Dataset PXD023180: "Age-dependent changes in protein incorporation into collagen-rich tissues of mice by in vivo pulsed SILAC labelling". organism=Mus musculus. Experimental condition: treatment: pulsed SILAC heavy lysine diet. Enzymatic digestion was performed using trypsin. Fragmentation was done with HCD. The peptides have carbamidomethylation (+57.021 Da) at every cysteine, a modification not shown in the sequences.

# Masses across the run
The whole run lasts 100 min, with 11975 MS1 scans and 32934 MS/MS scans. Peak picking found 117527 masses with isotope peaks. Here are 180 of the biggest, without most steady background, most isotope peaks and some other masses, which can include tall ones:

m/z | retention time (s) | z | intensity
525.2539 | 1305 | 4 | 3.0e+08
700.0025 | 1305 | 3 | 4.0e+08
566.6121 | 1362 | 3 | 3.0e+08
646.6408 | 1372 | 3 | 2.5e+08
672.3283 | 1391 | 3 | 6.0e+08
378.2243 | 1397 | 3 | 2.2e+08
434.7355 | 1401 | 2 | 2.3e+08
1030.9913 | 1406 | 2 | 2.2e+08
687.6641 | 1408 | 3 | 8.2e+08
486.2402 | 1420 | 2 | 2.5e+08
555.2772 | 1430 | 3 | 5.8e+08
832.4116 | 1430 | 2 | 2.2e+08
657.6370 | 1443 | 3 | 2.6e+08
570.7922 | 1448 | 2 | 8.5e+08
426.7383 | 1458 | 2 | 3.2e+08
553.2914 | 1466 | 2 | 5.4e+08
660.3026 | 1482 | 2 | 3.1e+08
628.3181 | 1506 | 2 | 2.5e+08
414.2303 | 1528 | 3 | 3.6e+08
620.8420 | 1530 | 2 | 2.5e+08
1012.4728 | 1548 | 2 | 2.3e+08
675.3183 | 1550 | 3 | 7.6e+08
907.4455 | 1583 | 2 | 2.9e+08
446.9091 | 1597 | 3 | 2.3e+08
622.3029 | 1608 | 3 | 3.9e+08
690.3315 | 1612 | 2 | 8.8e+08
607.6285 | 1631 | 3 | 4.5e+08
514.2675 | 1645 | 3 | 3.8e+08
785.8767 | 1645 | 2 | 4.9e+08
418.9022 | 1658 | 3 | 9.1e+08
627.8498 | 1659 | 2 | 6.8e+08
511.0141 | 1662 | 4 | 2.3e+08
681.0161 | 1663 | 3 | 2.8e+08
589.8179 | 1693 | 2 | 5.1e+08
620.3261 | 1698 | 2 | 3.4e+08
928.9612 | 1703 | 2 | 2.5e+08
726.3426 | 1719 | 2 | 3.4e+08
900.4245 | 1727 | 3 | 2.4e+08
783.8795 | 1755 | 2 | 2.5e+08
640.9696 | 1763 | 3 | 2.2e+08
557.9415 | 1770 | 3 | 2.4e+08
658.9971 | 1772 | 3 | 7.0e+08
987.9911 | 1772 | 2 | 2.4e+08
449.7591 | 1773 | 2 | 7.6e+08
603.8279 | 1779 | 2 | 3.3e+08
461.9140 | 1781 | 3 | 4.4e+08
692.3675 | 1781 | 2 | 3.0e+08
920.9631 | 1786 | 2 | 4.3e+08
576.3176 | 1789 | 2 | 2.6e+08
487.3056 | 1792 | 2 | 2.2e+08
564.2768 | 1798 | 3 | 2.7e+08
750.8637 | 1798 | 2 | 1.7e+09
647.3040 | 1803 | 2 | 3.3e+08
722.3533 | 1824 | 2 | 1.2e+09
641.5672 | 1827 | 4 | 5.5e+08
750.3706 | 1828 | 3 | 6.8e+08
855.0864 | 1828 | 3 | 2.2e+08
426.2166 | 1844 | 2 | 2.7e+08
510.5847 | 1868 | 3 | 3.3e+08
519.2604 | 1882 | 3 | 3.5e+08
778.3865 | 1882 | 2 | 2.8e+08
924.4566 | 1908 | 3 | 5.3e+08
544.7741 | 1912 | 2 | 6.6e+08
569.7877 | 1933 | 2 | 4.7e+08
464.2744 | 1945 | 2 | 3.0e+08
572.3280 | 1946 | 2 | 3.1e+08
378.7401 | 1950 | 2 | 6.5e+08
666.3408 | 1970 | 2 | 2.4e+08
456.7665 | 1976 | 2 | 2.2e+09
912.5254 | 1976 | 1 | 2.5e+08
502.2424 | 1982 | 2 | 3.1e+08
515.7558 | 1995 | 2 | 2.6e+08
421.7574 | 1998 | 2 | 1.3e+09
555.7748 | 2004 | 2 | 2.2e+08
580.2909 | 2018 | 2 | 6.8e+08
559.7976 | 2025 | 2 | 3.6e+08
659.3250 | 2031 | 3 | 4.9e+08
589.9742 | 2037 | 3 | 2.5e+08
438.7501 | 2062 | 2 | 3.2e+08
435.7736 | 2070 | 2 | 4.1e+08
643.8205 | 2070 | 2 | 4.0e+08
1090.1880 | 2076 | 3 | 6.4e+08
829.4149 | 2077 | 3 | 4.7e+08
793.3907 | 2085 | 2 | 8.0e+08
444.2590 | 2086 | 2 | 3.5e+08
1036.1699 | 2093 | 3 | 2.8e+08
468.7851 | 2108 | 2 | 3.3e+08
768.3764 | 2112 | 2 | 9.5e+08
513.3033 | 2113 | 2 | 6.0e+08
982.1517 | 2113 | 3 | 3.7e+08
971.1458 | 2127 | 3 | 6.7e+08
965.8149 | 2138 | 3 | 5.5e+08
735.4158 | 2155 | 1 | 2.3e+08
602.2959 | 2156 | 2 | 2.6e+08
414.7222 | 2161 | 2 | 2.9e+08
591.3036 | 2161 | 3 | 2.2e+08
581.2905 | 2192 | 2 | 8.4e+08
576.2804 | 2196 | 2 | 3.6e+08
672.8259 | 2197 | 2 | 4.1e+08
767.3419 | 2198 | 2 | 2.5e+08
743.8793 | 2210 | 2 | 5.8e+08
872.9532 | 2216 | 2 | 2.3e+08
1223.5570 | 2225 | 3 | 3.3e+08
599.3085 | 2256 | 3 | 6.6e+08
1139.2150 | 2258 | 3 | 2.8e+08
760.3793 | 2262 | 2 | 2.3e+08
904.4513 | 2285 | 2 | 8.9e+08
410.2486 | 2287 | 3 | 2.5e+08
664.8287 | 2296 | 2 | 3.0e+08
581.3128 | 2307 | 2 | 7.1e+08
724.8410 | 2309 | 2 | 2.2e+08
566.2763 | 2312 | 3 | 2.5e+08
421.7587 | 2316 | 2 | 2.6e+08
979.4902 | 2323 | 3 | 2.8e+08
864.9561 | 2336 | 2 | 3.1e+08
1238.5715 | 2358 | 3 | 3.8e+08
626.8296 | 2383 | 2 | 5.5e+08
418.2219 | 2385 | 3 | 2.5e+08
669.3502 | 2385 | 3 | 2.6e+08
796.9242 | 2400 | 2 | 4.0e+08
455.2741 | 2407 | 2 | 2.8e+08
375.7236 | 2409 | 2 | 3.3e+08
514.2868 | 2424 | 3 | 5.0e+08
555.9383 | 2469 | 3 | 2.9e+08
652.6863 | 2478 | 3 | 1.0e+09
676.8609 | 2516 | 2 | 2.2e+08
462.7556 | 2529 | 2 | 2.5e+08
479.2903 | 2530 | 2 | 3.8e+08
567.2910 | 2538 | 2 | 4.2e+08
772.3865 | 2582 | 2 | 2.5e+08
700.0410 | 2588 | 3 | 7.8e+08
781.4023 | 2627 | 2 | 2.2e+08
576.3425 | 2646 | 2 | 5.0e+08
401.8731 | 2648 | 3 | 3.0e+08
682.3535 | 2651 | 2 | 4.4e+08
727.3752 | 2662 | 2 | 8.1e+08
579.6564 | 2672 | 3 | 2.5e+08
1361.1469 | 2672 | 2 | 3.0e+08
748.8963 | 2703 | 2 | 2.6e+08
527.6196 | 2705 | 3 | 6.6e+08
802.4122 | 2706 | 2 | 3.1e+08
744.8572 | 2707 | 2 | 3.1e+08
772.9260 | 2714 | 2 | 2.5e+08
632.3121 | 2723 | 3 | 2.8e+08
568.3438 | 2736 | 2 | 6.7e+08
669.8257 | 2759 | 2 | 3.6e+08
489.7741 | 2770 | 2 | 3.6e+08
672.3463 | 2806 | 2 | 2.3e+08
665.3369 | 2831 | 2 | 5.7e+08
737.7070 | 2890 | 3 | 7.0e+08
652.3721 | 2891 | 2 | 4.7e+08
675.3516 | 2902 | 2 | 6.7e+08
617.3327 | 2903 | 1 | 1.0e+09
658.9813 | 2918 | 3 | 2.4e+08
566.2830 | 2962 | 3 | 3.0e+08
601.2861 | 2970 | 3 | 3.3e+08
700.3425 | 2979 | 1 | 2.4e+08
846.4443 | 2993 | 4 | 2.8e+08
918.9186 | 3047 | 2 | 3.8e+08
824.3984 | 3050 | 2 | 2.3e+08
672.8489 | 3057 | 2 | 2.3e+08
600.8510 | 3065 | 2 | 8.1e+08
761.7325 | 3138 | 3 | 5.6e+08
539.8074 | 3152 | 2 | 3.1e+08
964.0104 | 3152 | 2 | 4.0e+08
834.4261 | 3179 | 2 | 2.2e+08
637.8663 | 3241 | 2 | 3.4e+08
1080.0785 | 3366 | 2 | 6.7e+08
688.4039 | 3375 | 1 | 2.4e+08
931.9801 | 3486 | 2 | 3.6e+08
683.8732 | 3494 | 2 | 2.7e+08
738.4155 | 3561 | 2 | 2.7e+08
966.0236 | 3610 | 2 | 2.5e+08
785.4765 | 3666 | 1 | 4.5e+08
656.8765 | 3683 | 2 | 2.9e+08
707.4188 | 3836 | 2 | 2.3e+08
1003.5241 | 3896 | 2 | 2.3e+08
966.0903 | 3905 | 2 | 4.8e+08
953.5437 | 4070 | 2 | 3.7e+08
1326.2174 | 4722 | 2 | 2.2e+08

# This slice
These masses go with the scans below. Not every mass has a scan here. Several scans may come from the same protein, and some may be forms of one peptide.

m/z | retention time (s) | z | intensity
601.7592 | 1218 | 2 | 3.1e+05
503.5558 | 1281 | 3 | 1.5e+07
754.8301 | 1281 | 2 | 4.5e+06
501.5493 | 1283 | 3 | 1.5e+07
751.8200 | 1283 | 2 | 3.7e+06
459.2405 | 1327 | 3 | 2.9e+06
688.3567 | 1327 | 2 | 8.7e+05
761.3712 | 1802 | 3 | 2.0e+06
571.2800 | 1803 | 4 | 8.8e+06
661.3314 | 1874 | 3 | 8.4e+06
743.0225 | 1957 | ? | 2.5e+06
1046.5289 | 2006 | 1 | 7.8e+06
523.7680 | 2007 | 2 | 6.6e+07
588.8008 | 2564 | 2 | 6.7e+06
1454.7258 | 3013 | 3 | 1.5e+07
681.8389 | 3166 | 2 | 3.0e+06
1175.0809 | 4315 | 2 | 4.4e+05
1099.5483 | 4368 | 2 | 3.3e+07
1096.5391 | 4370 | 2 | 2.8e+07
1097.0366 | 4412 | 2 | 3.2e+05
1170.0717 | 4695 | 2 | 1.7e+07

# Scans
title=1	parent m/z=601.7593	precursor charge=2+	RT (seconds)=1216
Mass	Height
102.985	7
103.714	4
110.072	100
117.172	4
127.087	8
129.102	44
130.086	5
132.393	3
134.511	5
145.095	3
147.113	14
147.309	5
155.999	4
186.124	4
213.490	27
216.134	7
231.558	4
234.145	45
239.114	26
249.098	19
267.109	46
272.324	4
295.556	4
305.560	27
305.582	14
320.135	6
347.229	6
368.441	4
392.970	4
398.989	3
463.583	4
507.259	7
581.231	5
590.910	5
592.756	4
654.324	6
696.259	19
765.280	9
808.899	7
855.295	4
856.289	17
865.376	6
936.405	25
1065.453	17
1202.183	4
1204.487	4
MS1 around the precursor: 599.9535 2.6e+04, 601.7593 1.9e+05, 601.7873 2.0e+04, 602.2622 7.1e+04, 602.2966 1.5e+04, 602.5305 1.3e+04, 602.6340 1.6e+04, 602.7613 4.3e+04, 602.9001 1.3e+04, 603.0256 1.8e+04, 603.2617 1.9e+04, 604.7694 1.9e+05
Interpretation: HEANEDCISK [very strong, 99%]
Annotation: 110.072 imm. H; 129.102 y1-18; 130.086 y1-17; 147.113 y1; 216.134 y2-18; 234.145 y2; 239.114 a2; 249.098 b2-18; 267.109 b2; 320.135 b3-18; 347.229 y3; 507.259 y4; 581.231 b5; 592.756 p-18^2; 696.259 b6; 856.289 b7; 865.376 y7; 936.405 y8; 1065.453 y9

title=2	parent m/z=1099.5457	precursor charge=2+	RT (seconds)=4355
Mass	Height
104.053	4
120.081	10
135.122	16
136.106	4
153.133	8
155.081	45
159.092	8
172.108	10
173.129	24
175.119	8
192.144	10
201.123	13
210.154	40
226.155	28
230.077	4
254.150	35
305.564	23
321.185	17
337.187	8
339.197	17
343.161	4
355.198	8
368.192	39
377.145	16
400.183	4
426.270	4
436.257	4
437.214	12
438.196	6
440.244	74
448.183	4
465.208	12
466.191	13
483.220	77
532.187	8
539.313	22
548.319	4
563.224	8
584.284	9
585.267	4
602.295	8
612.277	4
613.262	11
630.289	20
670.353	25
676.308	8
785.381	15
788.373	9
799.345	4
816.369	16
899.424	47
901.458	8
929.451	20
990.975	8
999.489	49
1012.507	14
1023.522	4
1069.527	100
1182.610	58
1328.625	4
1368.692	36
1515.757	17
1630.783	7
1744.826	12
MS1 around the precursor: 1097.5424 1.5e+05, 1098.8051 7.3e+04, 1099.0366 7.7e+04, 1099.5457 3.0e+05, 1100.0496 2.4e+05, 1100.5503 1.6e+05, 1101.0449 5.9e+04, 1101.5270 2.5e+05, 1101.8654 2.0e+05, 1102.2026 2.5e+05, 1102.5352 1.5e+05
Interpretation: SLPGVNDFWLGINDMVTEGK[Label:13C(6)] [very strong, 99%]
Annotation: 104.053 imm. M; 120.081 imm. F; 135.122 y1-18; 136.106 y1-17; 153.133 y1; 155.081 int. PG; 159.092 imm. W; 173.129 a2; 192.144 y2-18; 201.123 b2; 210.154 y2; 230.077 int. ND; 254.150 int. PGV; 321.185 y3-18; 337.187 b4-18; 339.197 y3; 343.161 int. IND; 355.198 b4; 368.192 int. PGVN; 377.145 int. NDF; 400.183 int. GIND; 436.257 b5-18; 440.244 y4; 483.220 int. PGVND; 539.313 y5; 563.224 int. NDFW; 630.289 int. PGVNDF; 670.353 y6; 785.381 y7; 899.424 y8; 990.975 y18-17^2; 999.489 y18^2; 1012.507 y9; 1069.527 y10; 1182.610 y11; 1368.692 y12; 1515.757 y13; 1630.783 y14; 1744.826 y15

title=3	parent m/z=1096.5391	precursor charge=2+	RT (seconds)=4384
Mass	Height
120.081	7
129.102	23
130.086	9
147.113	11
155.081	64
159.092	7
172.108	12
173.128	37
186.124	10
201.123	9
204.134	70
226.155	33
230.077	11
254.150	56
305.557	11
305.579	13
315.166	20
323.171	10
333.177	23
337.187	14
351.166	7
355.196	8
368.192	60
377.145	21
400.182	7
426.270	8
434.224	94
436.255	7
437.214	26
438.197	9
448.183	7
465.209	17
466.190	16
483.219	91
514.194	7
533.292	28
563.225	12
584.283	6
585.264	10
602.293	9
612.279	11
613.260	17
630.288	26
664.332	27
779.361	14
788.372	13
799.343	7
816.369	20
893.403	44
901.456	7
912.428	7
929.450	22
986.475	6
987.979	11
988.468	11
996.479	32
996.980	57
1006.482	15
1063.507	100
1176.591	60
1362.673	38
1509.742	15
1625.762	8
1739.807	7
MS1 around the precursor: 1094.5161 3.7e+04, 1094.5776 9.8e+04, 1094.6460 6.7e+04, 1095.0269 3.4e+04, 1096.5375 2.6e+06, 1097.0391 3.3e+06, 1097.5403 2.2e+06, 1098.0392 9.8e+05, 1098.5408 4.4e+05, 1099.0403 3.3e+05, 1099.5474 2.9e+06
Against scan 2, this peptide measures about 6.01 Da lighter. The peaks in common include scan 2's b2 and b4. Moved by the same mass: that scan's y2 to 204.134, y3 to 333.177, y4 to 434.224, y5 to 533.292, y6 to 664.332.
Interpretation: SLPGVNDFWLGINDMVTEGK [very strong, 99%]
Annotation: 120.081 imm. F; 129.102 y1-18; 130.086 y1-17; 147.113 y1; 155.081 int. PG; 159.092 imm. W; 173.128 a2; 186.124 y2-18; 201.123 b2; 204.134 y2; 230.077 int. ND; 254.150 int. PGV; 315.166 y3-18; 333.177 y3; 337.187 b4-18; 355.196 b4; 368.192 int. PGVN; 377.145 int. NDF; 400.182 int. GIND; 434.224 y4; 436.255 b5-18; 483.219 int. PGVND; 533.292 y5; 563.225 int. NDFW; 630.288 int. PGVNDF; 664.332 y6; 779.361 y7; 893.403 y8; 988.468 y9-18; 996.479 y18^2; 996.980 y18^2 isotope; 1006.482 y9; 1063.507 y10; 1176.591 y11; 1362.673 y12; 1509.742 y13

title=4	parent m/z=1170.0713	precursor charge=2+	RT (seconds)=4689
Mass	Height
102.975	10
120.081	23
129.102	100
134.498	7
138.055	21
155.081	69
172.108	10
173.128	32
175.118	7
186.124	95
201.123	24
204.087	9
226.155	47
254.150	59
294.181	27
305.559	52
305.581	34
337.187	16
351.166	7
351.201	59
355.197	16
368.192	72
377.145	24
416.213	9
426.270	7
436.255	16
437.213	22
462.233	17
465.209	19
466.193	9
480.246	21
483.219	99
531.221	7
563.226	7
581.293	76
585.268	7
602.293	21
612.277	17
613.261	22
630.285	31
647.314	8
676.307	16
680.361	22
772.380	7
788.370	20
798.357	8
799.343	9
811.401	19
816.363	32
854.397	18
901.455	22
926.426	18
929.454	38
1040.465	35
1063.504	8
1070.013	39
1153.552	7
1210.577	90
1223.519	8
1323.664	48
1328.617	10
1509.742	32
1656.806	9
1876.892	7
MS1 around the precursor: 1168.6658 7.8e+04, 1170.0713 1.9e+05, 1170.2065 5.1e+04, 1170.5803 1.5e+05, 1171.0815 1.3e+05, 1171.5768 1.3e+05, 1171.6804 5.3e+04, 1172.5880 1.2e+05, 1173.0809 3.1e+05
Compared with scan 3, the neutral mass is about 147.06 Da heavier. Recurring here: that scan's b2 and b4. Moved by the same mass: that scan's y1 to 294.181 (y2 here), y2 to 351.201 (y3 here), y3 to 480.246 (y4 here), y4 to 581.293 (y5 here), y5 to 680.361 (y6 here).
Interpretation: SLPGVNDFWLGINDMVTEGKF [very strong, 99%]
Annotation: 120.081 imm. F; 173.128 a2; 201.123 b2; 254.150 int. PGV; 294.181 y2; 337.187 b4-18; 351.201 y3; 355.197 b4; 368.192 int. PGVN; 377.145 int. NDF; 416.213 int. TEGK; 436.255 b5-18; 462.233 y4-18; 480.246 y4; 483.219 int. PGVND; 563.226 int. NDFW; 581.293 y5; 630.285 int. PGVNDF; 680.361 y6; 811.401 y7; 926.426 y8; 1040.465 y9; 1070.013 y19^2; 1153.552 y10; 1210.577 y11; 1323.664 y12; 1509.742 y13; 1656.806 y14

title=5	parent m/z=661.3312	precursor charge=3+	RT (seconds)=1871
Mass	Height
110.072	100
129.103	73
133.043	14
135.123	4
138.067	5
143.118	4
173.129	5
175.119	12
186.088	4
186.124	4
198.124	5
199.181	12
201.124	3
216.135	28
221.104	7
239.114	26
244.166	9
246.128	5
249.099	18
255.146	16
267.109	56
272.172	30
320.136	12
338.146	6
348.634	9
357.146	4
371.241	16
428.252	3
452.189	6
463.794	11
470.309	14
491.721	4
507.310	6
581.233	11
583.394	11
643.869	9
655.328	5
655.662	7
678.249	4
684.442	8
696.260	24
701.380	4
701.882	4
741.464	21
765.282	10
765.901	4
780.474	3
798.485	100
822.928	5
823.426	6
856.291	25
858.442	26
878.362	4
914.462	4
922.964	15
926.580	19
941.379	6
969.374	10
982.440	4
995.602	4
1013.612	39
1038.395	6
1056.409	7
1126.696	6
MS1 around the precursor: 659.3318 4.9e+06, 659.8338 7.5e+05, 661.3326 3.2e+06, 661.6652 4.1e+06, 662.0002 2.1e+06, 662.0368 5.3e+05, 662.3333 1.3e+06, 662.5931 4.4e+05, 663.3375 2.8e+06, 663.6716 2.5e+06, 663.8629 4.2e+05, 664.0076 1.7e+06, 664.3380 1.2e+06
Relative to scan 1, the neutral mass is about 779.47 Da heavier. Recurring here: scan 1's b2, b5, b6 and b7. Shifted by that mass: scan 1's y1 to 926.580 (y9 here), y2 to 1013.612 (y10 here), y3 to 1126.696 (y11 here).
Interpretation: HEANEDCISKGGTLVVPR [very strong, 99%]
Annotation: 110.072 imm. H; 133.043 imm. C(cam); 173.129 int. IS-28; 175.119 y1; 186.088 int. AN; 186.124 y3^2; 198.124 int. SK-18; 201.124 int. IS; 216.135 int. SK; 239.114 a2; 249.099 b2-18; 255.146 y2-17; 267.109 b2; 272.172 y2; 320.136 b3-18; 338.146 b3; 348.634 b6^2; 371.241 y3; 452.189 b4; 463.794 y9^2; 470.309 y4; 507.310 y10^2; 581.233 b5; 583.394 y5; 643.869 y12^2; 655.328 p-18^3; 655.662 p-17^3; 678.249 b6-18; 684.442 y6; 696.260 b6; 701.380 y13^2; 701.882 y13^2 isotope; 741.464 y7; 765.901 y14^2; 780.474 y8-18; 798.485 y8; 822.928 y15^2; 823.426 y15^2 isotope; 856.291 b7; 858.442 y16^2; 922.964 y17^2; 926.580 y9; 941.379 a8; 969.374 b8; 995.602 y10-18; 1013.612 y10; 1038.395 b9-18; 1056.409 b9; 1126.696 y11

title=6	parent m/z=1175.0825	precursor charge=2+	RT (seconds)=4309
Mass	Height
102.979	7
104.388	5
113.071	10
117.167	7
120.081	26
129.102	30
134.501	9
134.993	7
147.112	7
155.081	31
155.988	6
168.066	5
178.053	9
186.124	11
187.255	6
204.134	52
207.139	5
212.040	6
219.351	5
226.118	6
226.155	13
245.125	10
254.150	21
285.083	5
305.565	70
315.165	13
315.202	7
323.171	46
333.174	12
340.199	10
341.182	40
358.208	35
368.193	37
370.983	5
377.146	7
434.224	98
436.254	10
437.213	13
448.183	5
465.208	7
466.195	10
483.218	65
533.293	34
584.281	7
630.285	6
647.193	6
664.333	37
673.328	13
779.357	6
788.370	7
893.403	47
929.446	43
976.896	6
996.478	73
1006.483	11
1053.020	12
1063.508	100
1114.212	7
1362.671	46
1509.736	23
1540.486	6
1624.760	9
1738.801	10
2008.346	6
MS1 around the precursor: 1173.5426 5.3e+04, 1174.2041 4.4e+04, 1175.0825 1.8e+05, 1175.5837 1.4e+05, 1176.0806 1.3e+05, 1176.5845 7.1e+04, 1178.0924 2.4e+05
Interpretation: RSLPGVNDFWLGINDMVTEGK with an M+1 precursor [moderate, 75%] or RSLPGVN[Deamidated]DFWLGINDMVTEGK [very weak, 10%]
Annotation, assuming the first: 120.081 imm. F; 129.102 y1-18; 147.112 y1; 155.081 int. PG; 186.124 y2-18; 204.134 y2; 254.150 int. PGV; 315.165 y3-18; 333.174 y3; 340.199 b3-17; 368.193 int. PGVN; 377.146 int. NDF; 434.224 y4; 483.218 int. PGVND; 533.293 y5; 630.285 int. PGVNDF; 664.333 y6; 673.328 y12-17^2; 779.357 y7; 893.403 y8; 996.478 y18^2; 1006.483 y9; 1053.020 y19^2; 1063.508 y10; 1362.671 y12; 1509.736 y13; 1624.760 y14; 1738.801 y15

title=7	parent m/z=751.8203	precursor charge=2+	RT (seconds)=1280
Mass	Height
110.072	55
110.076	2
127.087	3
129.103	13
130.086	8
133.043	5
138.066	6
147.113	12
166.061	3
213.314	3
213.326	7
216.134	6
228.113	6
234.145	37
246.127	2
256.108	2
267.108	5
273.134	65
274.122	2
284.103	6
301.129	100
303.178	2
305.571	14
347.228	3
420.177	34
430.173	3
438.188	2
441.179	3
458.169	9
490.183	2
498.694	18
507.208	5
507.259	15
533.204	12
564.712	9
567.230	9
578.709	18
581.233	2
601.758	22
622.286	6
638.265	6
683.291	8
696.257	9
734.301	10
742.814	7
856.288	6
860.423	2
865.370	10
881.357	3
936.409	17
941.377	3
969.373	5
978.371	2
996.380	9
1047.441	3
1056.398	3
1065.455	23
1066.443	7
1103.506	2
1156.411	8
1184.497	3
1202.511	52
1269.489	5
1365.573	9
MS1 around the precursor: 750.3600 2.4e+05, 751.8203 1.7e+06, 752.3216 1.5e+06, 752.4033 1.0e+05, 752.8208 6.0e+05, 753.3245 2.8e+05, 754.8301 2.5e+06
Against scan 1, this peptide measures about 300.12 Da heavier. Shared peaks include that scan's y1, y2, y3, y4, y7, y8 and y9. Shifted by that mass: that scan's b2 to 567.230 (b4 here), b5 to 881.357 (b7 here), b6 to 996.380 (b8 here), b7 to 1156.411 (b9 here).
Interpretation: HYHEANEDCISK [very strong, 99%]
Annotation: 110.072 imm. H; 129.103 y1-18; 130.086 y1-17; 133.043 imm. C(cam); 147.113 y1; 216.134 y2-18; 234.145 y2; 246.127 int. CI-28; 267.108 int. HE; 273.134 a2; 274.122 int. CI; 301.129 b2; 347.228 y3; 420.177 b3-18; 430.173 int. YHE; 438.188 b3; 441.179 b7^2; 490.183 b8-17^2; 498.694 b8^2; 507.259 y4; 567.230 b4; 578.709 b9^2; 601.758 y10^2; 622.286 y5; 638.265 b5; 683.291 y11^2; 734.301 b6-18; 742.814 p-18^2; 865.370 y7; 881.357 b7; 936.409 y8; 978.371 b8-18; 996.380 b8; 1047.441 y9-18; 1065.455 y9; 1156.411 b9; 1184.497 y10-18; 1202.511 y10; 1269.489 b10; 1365.573 y11

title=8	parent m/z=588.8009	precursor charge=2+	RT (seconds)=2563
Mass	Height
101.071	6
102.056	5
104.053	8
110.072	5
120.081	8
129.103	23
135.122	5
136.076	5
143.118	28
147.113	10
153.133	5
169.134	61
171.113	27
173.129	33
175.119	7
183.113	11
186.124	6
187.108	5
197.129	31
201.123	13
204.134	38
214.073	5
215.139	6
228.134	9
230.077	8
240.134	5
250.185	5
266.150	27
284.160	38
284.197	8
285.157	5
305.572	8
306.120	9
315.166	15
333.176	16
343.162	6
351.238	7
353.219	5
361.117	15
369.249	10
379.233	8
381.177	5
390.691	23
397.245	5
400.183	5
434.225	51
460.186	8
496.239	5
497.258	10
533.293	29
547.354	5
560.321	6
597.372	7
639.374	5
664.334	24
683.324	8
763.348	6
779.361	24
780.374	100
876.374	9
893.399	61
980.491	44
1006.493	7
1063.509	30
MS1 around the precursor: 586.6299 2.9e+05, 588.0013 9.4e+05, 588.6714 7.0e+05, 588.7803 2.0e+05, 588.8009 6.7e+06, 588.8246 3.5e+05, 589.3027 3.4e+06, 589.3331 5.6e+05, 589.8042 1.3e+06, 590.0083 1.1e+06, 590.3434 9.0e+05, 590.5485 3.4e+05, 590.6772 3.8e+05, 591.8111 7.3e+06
Compared with scan 3, this peptide measures about 1015.48 Da lighter. Recurring here: scan 3's y3, y4, y5, y6, y7, y8, y9 and y10.
Interpretation: LGINDMVTEGK [very strong, 99%]
Annotation: 102.056 imm. E; 104.053 imm. M; 129.103 y1-18; 143.118 a2; 147.113 y1; 171.113 b2; 186.124 y2-18; 187.108 y2-17; 204.134 y2; 284.197 b3; 285.157 int. GIN; 315.166 y3-18; 333.176 y3; 343.162 int. IND; 361.117 int. NDM; 381.177 y7-18^2; 400.183 int. GIND; 434.225 y4; 460.186 int. NDMV; 496.239 b5-17; 533.293 y5; 664.334 y6; 779.361 y7; 876.374 y8-17; 893.399 y8; 1006.493 y9; 1063.509 y10

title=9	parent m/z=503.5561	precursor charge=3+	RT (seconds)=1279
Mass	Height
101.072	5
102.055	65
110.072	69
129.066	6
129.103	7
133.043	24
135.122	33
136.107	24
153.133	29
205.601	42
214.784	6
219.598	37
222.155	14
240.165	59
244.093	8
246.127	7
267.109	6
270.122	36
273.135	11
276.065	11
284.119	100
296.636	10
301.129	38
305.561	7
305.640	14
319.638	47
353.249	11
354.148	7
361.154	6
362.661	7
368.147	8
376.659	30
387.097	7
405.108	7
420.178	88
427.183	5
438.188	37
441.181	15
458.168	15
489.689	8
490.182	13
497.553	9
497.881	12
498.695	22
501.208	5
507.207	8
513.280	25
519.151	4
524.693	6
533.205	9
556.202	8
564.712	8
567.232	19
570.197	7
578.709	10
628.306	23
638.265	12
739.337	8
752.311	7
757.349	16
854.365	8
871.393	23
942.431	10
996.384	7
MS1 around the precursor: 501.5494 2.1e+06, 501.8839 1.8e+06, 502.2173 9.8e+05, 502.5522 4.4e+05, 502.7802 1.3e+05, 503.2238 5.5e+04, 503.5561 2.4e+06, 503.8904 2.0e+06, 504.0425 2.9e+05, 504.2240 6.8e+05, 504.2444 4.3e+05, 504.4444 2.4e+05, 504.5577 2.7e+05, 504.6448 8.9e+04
Against scan 7, the neutral mass is about 6.02 Da heavier. The peaks in common include that scan's b2, b3, b4, b5, b7^2, b8, b8^2 and b9^2. Moved by the same mass: scan 7's y1 to 153.133, y2 to 240.165, y3 to 353.249, y4 to 513.280, y5 to 628.306.
Interpretation: HYHEANEDCISK[Label:13C(6)] [very strong, 99%]
Annotation: 102.055 imm. E; 110.072 imm. H; 133.043 imm. C(cam); 135.122 y1-18; 136.107 y1-17; 153.133 y1; 219.598 b3^2; 222.155 y2-18; 240.165 y2; 244.093 int. NE; 267.109 int. HE; 273.135 a2; 276.065 int. DC; 284.119 b4^2; 301.129 b2; 319.638 b5^2; 353.249 y3; 361.154 int. CIS; 368.147 b6-17^2; 376.659 b6^2; 387.097 int. EDC-18; 405.108 int. EDC; 420.178 b3-18; 438.188 b3; 441.181 b7^2; 489.689 b8-18^2; 490.182 b8-17^2; 497.553 p-18^3; 497.881 p-17^3; 498.695 b8^2; 501.208 int. YHEA; 513.280 y4; 519.151 int. NEDC; 567.232 b4; 570.197 b9-17^2; 578.709 b9^2; 628.306 y5; 638.265 b5; 739.337 y6-18; 752.311 b6; 757.349 y6; 854.365 y7-17; 871.393 y7; 942.431 y8; 996.384 b8

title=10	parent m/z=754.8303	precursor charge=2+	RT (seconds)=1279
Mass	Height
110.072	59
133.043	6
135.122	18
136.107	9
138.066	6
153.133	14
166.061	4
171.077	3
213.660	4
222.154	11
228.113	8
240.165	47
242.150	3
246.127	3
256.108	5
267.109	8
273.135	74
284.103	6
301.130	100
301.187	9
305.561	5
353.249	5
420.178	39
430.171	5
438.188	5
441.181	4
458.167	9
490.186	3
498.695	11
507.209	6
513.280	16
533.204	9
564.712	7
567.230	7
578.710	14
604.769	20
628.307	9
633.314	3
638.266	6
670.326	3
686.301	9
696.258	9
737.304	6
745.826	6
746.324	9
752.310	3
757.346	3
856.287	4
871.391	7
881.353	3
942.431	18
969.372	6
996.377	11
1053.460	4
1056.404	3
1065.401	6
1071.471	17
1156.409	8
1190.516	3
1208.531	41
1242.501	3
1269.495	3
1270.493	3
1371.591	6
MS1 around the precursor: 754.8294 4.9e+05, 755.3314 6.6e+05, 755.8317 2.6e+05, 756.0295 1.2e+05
Same neutral mass as scan 9, at another charge and at about the same time. Shared peaks include scan 9's y1, y2, y3, y4, y5, y6, y7 and y8.
Interpretation: HYHEANEDCISK[Label:13C(6)] [very strong, 99%]
Annotation: 110.072 imm. H; 133.043 imm. C(cam); 135.122 y1-18; 136.107 y1-17; 153.133 y1; 222.154 y2-18; 240.165 y2; 267.109 int. HE; 273.135 a2; 301.130 b2; 353.249 y3; 420.178 b3-18; 430.171 int. YHE; 438.188 b3; 441.181 b7^2; 498.695 b8^2; 513.280 y4; 567.230 b4; 578.710 b9^2; 604.769 y10^2; 628.307 y5; 638.266 b5; 686.301 y11^2; 745.826 p-18^2; 746.324 p-17^2; 752.310 b6; 757.346 y6; 871.391 y7; 881.353 b7; 942.431 y8; 996.377 b8; 1053.460 y9-18; 1071.471 y9; 1156.409 b9; 1190.516 y10-18; 1208.531 y10; 1269.495 b10; 1270.493 b10 isotope; 1371.591 y11

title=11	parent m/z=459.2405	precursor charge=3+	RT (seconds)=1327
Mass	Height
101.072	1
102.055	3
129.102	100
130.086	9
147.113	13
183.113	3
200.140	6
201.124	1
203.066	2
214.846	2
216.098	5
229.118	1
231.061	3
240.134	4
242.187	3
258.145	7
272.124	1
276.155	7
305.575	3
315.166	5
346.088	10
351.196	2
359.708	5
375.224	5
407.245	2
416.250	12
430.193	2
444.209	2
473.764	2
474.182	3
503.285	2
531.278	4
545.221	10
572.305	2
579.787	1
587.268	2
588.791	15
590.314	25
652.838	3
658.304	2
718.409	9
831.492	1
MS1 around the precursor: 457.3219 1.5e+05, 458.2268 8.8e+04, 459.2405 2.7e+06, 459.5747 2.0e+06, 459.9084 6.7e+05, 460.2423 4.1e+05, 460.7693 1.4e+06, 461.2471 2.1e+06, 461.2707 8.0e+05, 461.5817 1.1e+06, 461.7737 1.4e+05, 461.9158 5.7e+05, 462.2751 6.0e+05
Interpretation: AKDDDLKSQVEK [very strong, 99%]
Annotation: 101.072 imm. Q; 102.055 imm. E; 129.102 y1-18; 130.086 y1-17; 147.113 y1; 183.113 b2-17; 200.140 b2; 201.124 int. DL-28; 203.066 int. DD-28; 216.098 int. SQ; 229.118 int. DL; 231.061 int. DD; 242.187 int. LK; 258.145 y2-18; 276.155 y2; 315.166 b3; 346.088 int. DDD; 351.196 y6-17^2; 359.708 y6^2; 375.224 y3; 407.245 y7-18^2; 416.250 y7^2; 430.193 b4; 444.209 int. SQVE; 473.764 y8^2; 474.182 int. KDDD; 503.285 y4; 531.278 y9^2; 545.221 b5; 572.305 y5-18; 579.787 y10-18^2; 588.791 y10^2; 590.314 y5; 652.838 y11^2; 658.304 b6; 718.409 y6; 831.492 y7

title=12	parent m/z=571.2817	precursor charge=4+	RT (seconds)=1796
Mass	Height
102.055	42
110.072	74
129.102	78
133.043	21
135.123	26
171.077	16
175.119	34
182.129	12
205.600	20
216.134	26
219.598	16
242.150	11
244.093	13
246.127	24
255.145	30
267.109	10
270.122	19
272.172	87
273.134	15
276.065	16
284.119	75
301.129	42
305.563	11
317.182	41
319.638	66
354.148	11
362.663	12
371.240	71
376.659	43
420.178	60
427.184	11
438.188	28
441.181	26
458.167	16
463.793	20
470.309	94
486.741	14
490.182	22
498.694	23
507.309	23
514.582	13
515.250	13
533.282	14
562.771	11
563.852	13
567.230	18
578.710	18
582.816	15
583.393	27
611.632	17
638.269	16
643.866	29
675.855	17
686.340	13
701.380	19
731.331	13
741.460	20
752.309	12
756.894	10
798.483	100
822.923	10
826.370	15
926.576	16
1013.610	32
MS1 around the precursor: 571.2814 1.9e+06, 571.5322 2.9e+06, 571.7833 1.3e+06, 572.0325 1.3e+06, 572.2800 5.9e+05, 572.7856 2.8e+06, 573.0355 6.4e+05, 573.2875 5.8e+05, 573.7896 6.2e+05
Relative to scan 5, the neutral mass is about 300.13 Da heavier. Shared peaks include that scan's y8, y9, y9^2, y10, y10^2, y12^2, y13^2 and y15^2. Moved by the same mass, divided by the ion's charge: that scan's b2 to 567.230 (b4 here), b3 to 638.269 (b5 here), b4 to 752.309 (b6 here), b6^2 to 498.694 (b8^2 here).
Interpretation: HYHEANEDCISKGGTLVVPR [very strong, 99%]
Annotation: 102.055 imm. E; 110.072 imm. H; 133.043 imm. C(cam); 175.119 y1; 216.134 int. SK; 219.598 b3^2; 244.093 int. NE; 255.145 y2-17; 267.109 int. HE; 272.172 y2; 273.134 a2; 276.065 int. DC; 284.119 b4^2; 301.129 b2; 319.638 b5^2; 371.240 y3; 376.659 b6^2; 420.178 b3-18; 438.188 b3; 441.181 b7^2; 463.793 y9^2; 470.309 y4; 490.182 b8-17^2; 498.694 b8^2; 507.309 y10^2; 563.852 y11^2; 567.230 b4; 578.710 b9^2; 583.393 y5; 638.269 b5; 643.866 y12^2; 701.380 y13^2; 741.460 y7; 752.309 b6; 756.894 y14-18^2; 798.483 y8; 822.923 y15^2; 926.576 y9; 1013.610 y10

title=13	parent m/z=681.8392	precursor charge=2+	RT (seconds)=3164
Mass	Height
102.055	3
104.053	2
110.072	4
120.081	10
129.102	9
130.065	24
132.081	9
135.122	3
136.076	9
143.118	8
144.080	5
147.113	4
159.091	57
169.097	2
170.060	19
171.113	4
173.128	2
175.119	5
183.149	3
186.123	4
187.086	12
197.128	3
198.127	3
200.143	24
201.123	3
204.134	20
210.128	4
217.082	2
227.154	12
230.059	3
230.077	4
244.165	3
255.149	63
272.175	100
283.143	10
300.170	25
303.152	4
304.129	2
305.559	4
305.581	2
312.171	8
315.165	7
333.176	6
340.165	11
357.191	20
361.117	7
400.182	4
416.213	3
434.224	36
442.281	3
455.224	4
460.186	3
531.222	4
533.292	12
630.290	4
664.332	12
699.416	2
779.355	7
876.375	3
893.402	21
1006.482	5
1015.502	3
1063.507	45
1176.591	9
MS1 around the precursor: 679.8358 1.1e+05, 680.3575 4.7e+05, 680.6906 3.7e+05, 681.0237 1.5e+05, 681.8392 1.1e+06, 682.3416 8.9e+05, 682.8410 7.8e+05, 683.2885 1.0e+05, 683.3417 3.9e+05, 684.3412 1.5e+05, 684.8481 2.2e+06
Compared with scan 8, the neutral mass is about 186.08 Da heavier. Recurring here: that scan's y3, y4, y5, y6, y7, y8, y9 and y10. Moved by the same mass: scan 8's b2 to 357.191 (b3 here).
Interpretation: WLGINDMVTEGK [very strong, 99%]
Annotation: 102.055 imm. E; 104.053 imm. M; 129.102 y1-18; 143.118 int. LG-28; 147.113 y1; 159.091 imm. W; 171.113 int. LG; 173.128 int. VT-28; 186.123 y2-18; 201.123 int. VT; 204.134 y2; 230.077 int. ND; 272.175 a2; 300.170 b2; 315.165 y3-18; 333.176 y3; 357.191 b3; 361.117 int. NDM; 400.182 int. GIND; 416.213 y4-18; 434.224 y4; 460.186 int. NDMV; 533.292 y5; 664.332 y6; 779.355 y7; 876.375 y8-17; 893.402 y8; 1006.482 y9; 1063.507 y10; 1176.591 y11

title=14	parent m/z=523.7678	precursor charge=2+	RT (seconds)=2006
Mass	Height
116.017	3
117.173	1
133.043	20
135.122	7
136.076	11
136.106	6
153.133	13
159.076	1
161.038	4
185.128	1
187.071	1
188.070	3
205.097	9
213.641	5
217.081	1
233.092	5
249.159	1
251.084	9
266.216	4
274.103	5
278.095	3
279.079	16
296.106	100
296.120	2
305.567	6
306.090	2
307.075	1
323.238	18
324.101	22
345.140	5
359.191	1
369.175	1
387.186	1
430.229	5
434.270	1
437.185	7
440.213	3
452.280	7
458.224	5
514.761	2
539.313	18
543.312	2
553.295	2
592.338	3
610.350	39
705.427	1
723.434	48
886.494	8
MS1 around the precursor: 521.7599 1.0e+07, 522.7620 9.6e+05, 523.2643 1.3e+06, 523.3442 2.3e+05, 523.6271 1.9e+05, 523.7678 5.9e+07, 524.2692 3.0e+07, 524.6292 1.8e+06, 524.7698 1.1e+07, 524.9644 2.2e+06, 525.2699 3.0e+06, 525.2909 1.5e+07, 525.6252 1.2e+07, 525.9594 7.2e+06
Interpretation: CYLASEGLK[Label:13C(6)] [very strong, 99%]
Annotation: 133.043 a1; 135.122 y1-18; 136.076 imm. Y; 136.106 y1-17; 153.133 y1; 159.076 int. AS; 185.128 int. LA; 187.071 int. EG; 217.081 int. SE; 266.216 y2; 274.103 int. SEG; 296.106 a2; 306.090 b2-18; 323.238 y3; 324.101 b2; 345.140 int. ASEG; 387.186 int. SEGL; 434.270 y4-18; 437.185 b3; 452.280 y4; 514.761 p-18^2; 539.313 y5; 592.338 y6-18; 610.350 y6; 705.427 y7-18; 723.434 y7; 886.494 y8

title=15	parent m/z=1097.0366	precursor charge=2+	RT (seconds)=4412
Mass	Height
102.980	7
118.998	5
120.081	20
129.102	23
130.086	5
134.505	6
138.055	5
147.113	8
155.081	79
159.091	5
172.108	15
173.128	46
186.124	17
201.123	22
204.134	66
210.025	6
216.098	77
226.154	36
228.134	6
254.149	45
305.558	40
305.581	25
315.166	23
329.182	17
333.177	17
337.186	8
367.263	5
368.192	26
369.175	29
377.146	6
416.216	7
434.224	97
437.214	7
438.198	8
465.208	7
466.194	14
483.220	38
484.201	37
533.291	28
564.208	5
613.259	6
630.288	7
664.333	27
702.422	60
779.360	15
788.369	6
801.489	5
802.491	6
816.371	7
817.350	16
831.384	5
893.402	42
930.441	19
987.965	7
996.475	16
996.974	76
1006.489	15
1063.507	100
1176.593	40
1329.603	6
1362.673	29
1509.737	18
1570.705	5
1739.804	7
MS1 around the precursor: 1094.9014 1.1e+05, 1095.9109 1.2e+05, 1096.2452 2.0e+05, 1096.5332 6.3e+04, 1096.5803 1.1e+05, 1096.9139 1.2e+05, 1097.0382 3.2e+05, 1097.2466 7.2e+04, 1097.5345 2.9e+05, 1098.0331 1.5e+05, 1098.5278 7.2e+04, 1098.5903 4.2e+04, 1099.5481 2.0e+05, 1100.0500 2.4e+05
Compared with scan 3, this peptide measures about 0.99 Da heavier. The peaks in common include that scan's y6, y7, y8, y9, y10, y11, y12 and y13. Shifted by that mass, divided by the ion's charge: that scan's y18^2 to 996.974.
Interpretation: SLPGVN[Deamidated]DFWLGINDMVTEGK [moderate, 70%] or SLPGVNDFWLGINDMVTEGK with an M+1 precursor [very weak, 20%]
Annotation, assuming the first: 120.081 imm. F; 129.102 y1-18; 130.086 y1-17; 147.113 y1; 155.081 int. PG; 159.091 imm. W; 173.128 a2; 186.124 y2-18; 201.123 b2; 204.134 y2; 228.134 int. IN; 254.149 int. PGV; 315.166 y3-18; 333.177 y3; 337.186 b4-18; 369.175 int. PGVN[Deamidated]; 416.216 y4-18; 434.224 y4; 484.201 int. PGVN[Deamidated]D; 533.291 y5; 564.208 int. N[Deamidated]DFW; 664.333 y6; 779.360 y7; 831.384 b8; 893.402 y8; 987.965 y18-18^2; 996.974 y18^2; 1006.489 y9; 1063.507 y10; 1176.593 y11; 1362.673 y12; 1509.737 y13; 1739.804 y15

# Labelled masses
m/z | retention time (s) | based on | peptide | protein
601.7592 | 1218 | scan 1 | HEANEDCISK | Clec3a
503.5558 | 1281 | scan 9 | HYHEANEDCISK[Label:13C(6)] | Clec3a
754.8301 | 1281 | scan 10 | HYHEANEDCISK[Label:13C(6)] | Clec3a
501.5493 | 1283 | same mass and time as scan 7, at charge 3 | HYHEANEDCISK | Clec3a
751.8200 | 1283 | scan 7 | HYHEANEDCISK | Clec3a
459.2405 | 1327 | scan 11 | AKDDDLKSQVEK | Clec3a
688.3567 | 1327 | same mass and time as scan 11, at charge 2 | AKDDDLKSQVEK | Clec3a
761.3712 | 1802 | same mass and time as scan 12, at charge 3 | HYHEANEDCISKGGTLVVPR | Clec3a
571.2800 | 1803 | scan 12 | HYHEANEDCISKGGTLVVPR | Clec3a
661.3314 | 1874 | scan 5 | HEANEDCISKGGTLVVPR | Clec3a
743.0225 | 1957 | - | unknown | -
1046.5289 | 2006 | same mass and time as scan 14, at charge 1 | CYLASEGLK[Label:13C(6)] | Clec3a
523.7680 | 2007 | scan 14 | CYLASEGLK[Label:13C(6)] | Clec3a
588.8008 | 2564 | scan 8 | LGINDMVTEGK | Clec3a
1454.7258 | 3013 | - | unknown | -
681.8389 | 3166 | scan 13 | WLGINDMVTEGK | Clec3a
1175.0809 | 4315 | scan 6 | RSLPGVNDFWLGINDMVTEGK with an M+1 precursor (uncertain) | Clec3a
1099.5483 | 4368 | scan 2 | SLPGVNDFWLGINDMVTEGK[Label:13C(6)] | Clec3a
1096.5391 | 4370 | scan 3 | SLPGVNDFWLGINDMVTEGK | Clec3a
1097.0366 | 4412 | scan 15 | SLPGVN[Deamidated]DFWLGINDMVTEGK (uncertain) | Clec3a
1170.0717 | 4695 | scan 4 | SLPGVNDFWLGINDMVTEGKF | Clec3a

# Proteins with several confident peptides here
- Scans 1, 2, 3, 4, 5, 6, 7, 8, 9, 10, 11, 12, 13, 14 and 15: 11 peptides of C-type lectin domain family 3 member A (Clec3a, Q9EPW4). These scans cover residues 39-50, 78-106 and 120-141 of its 196 residues.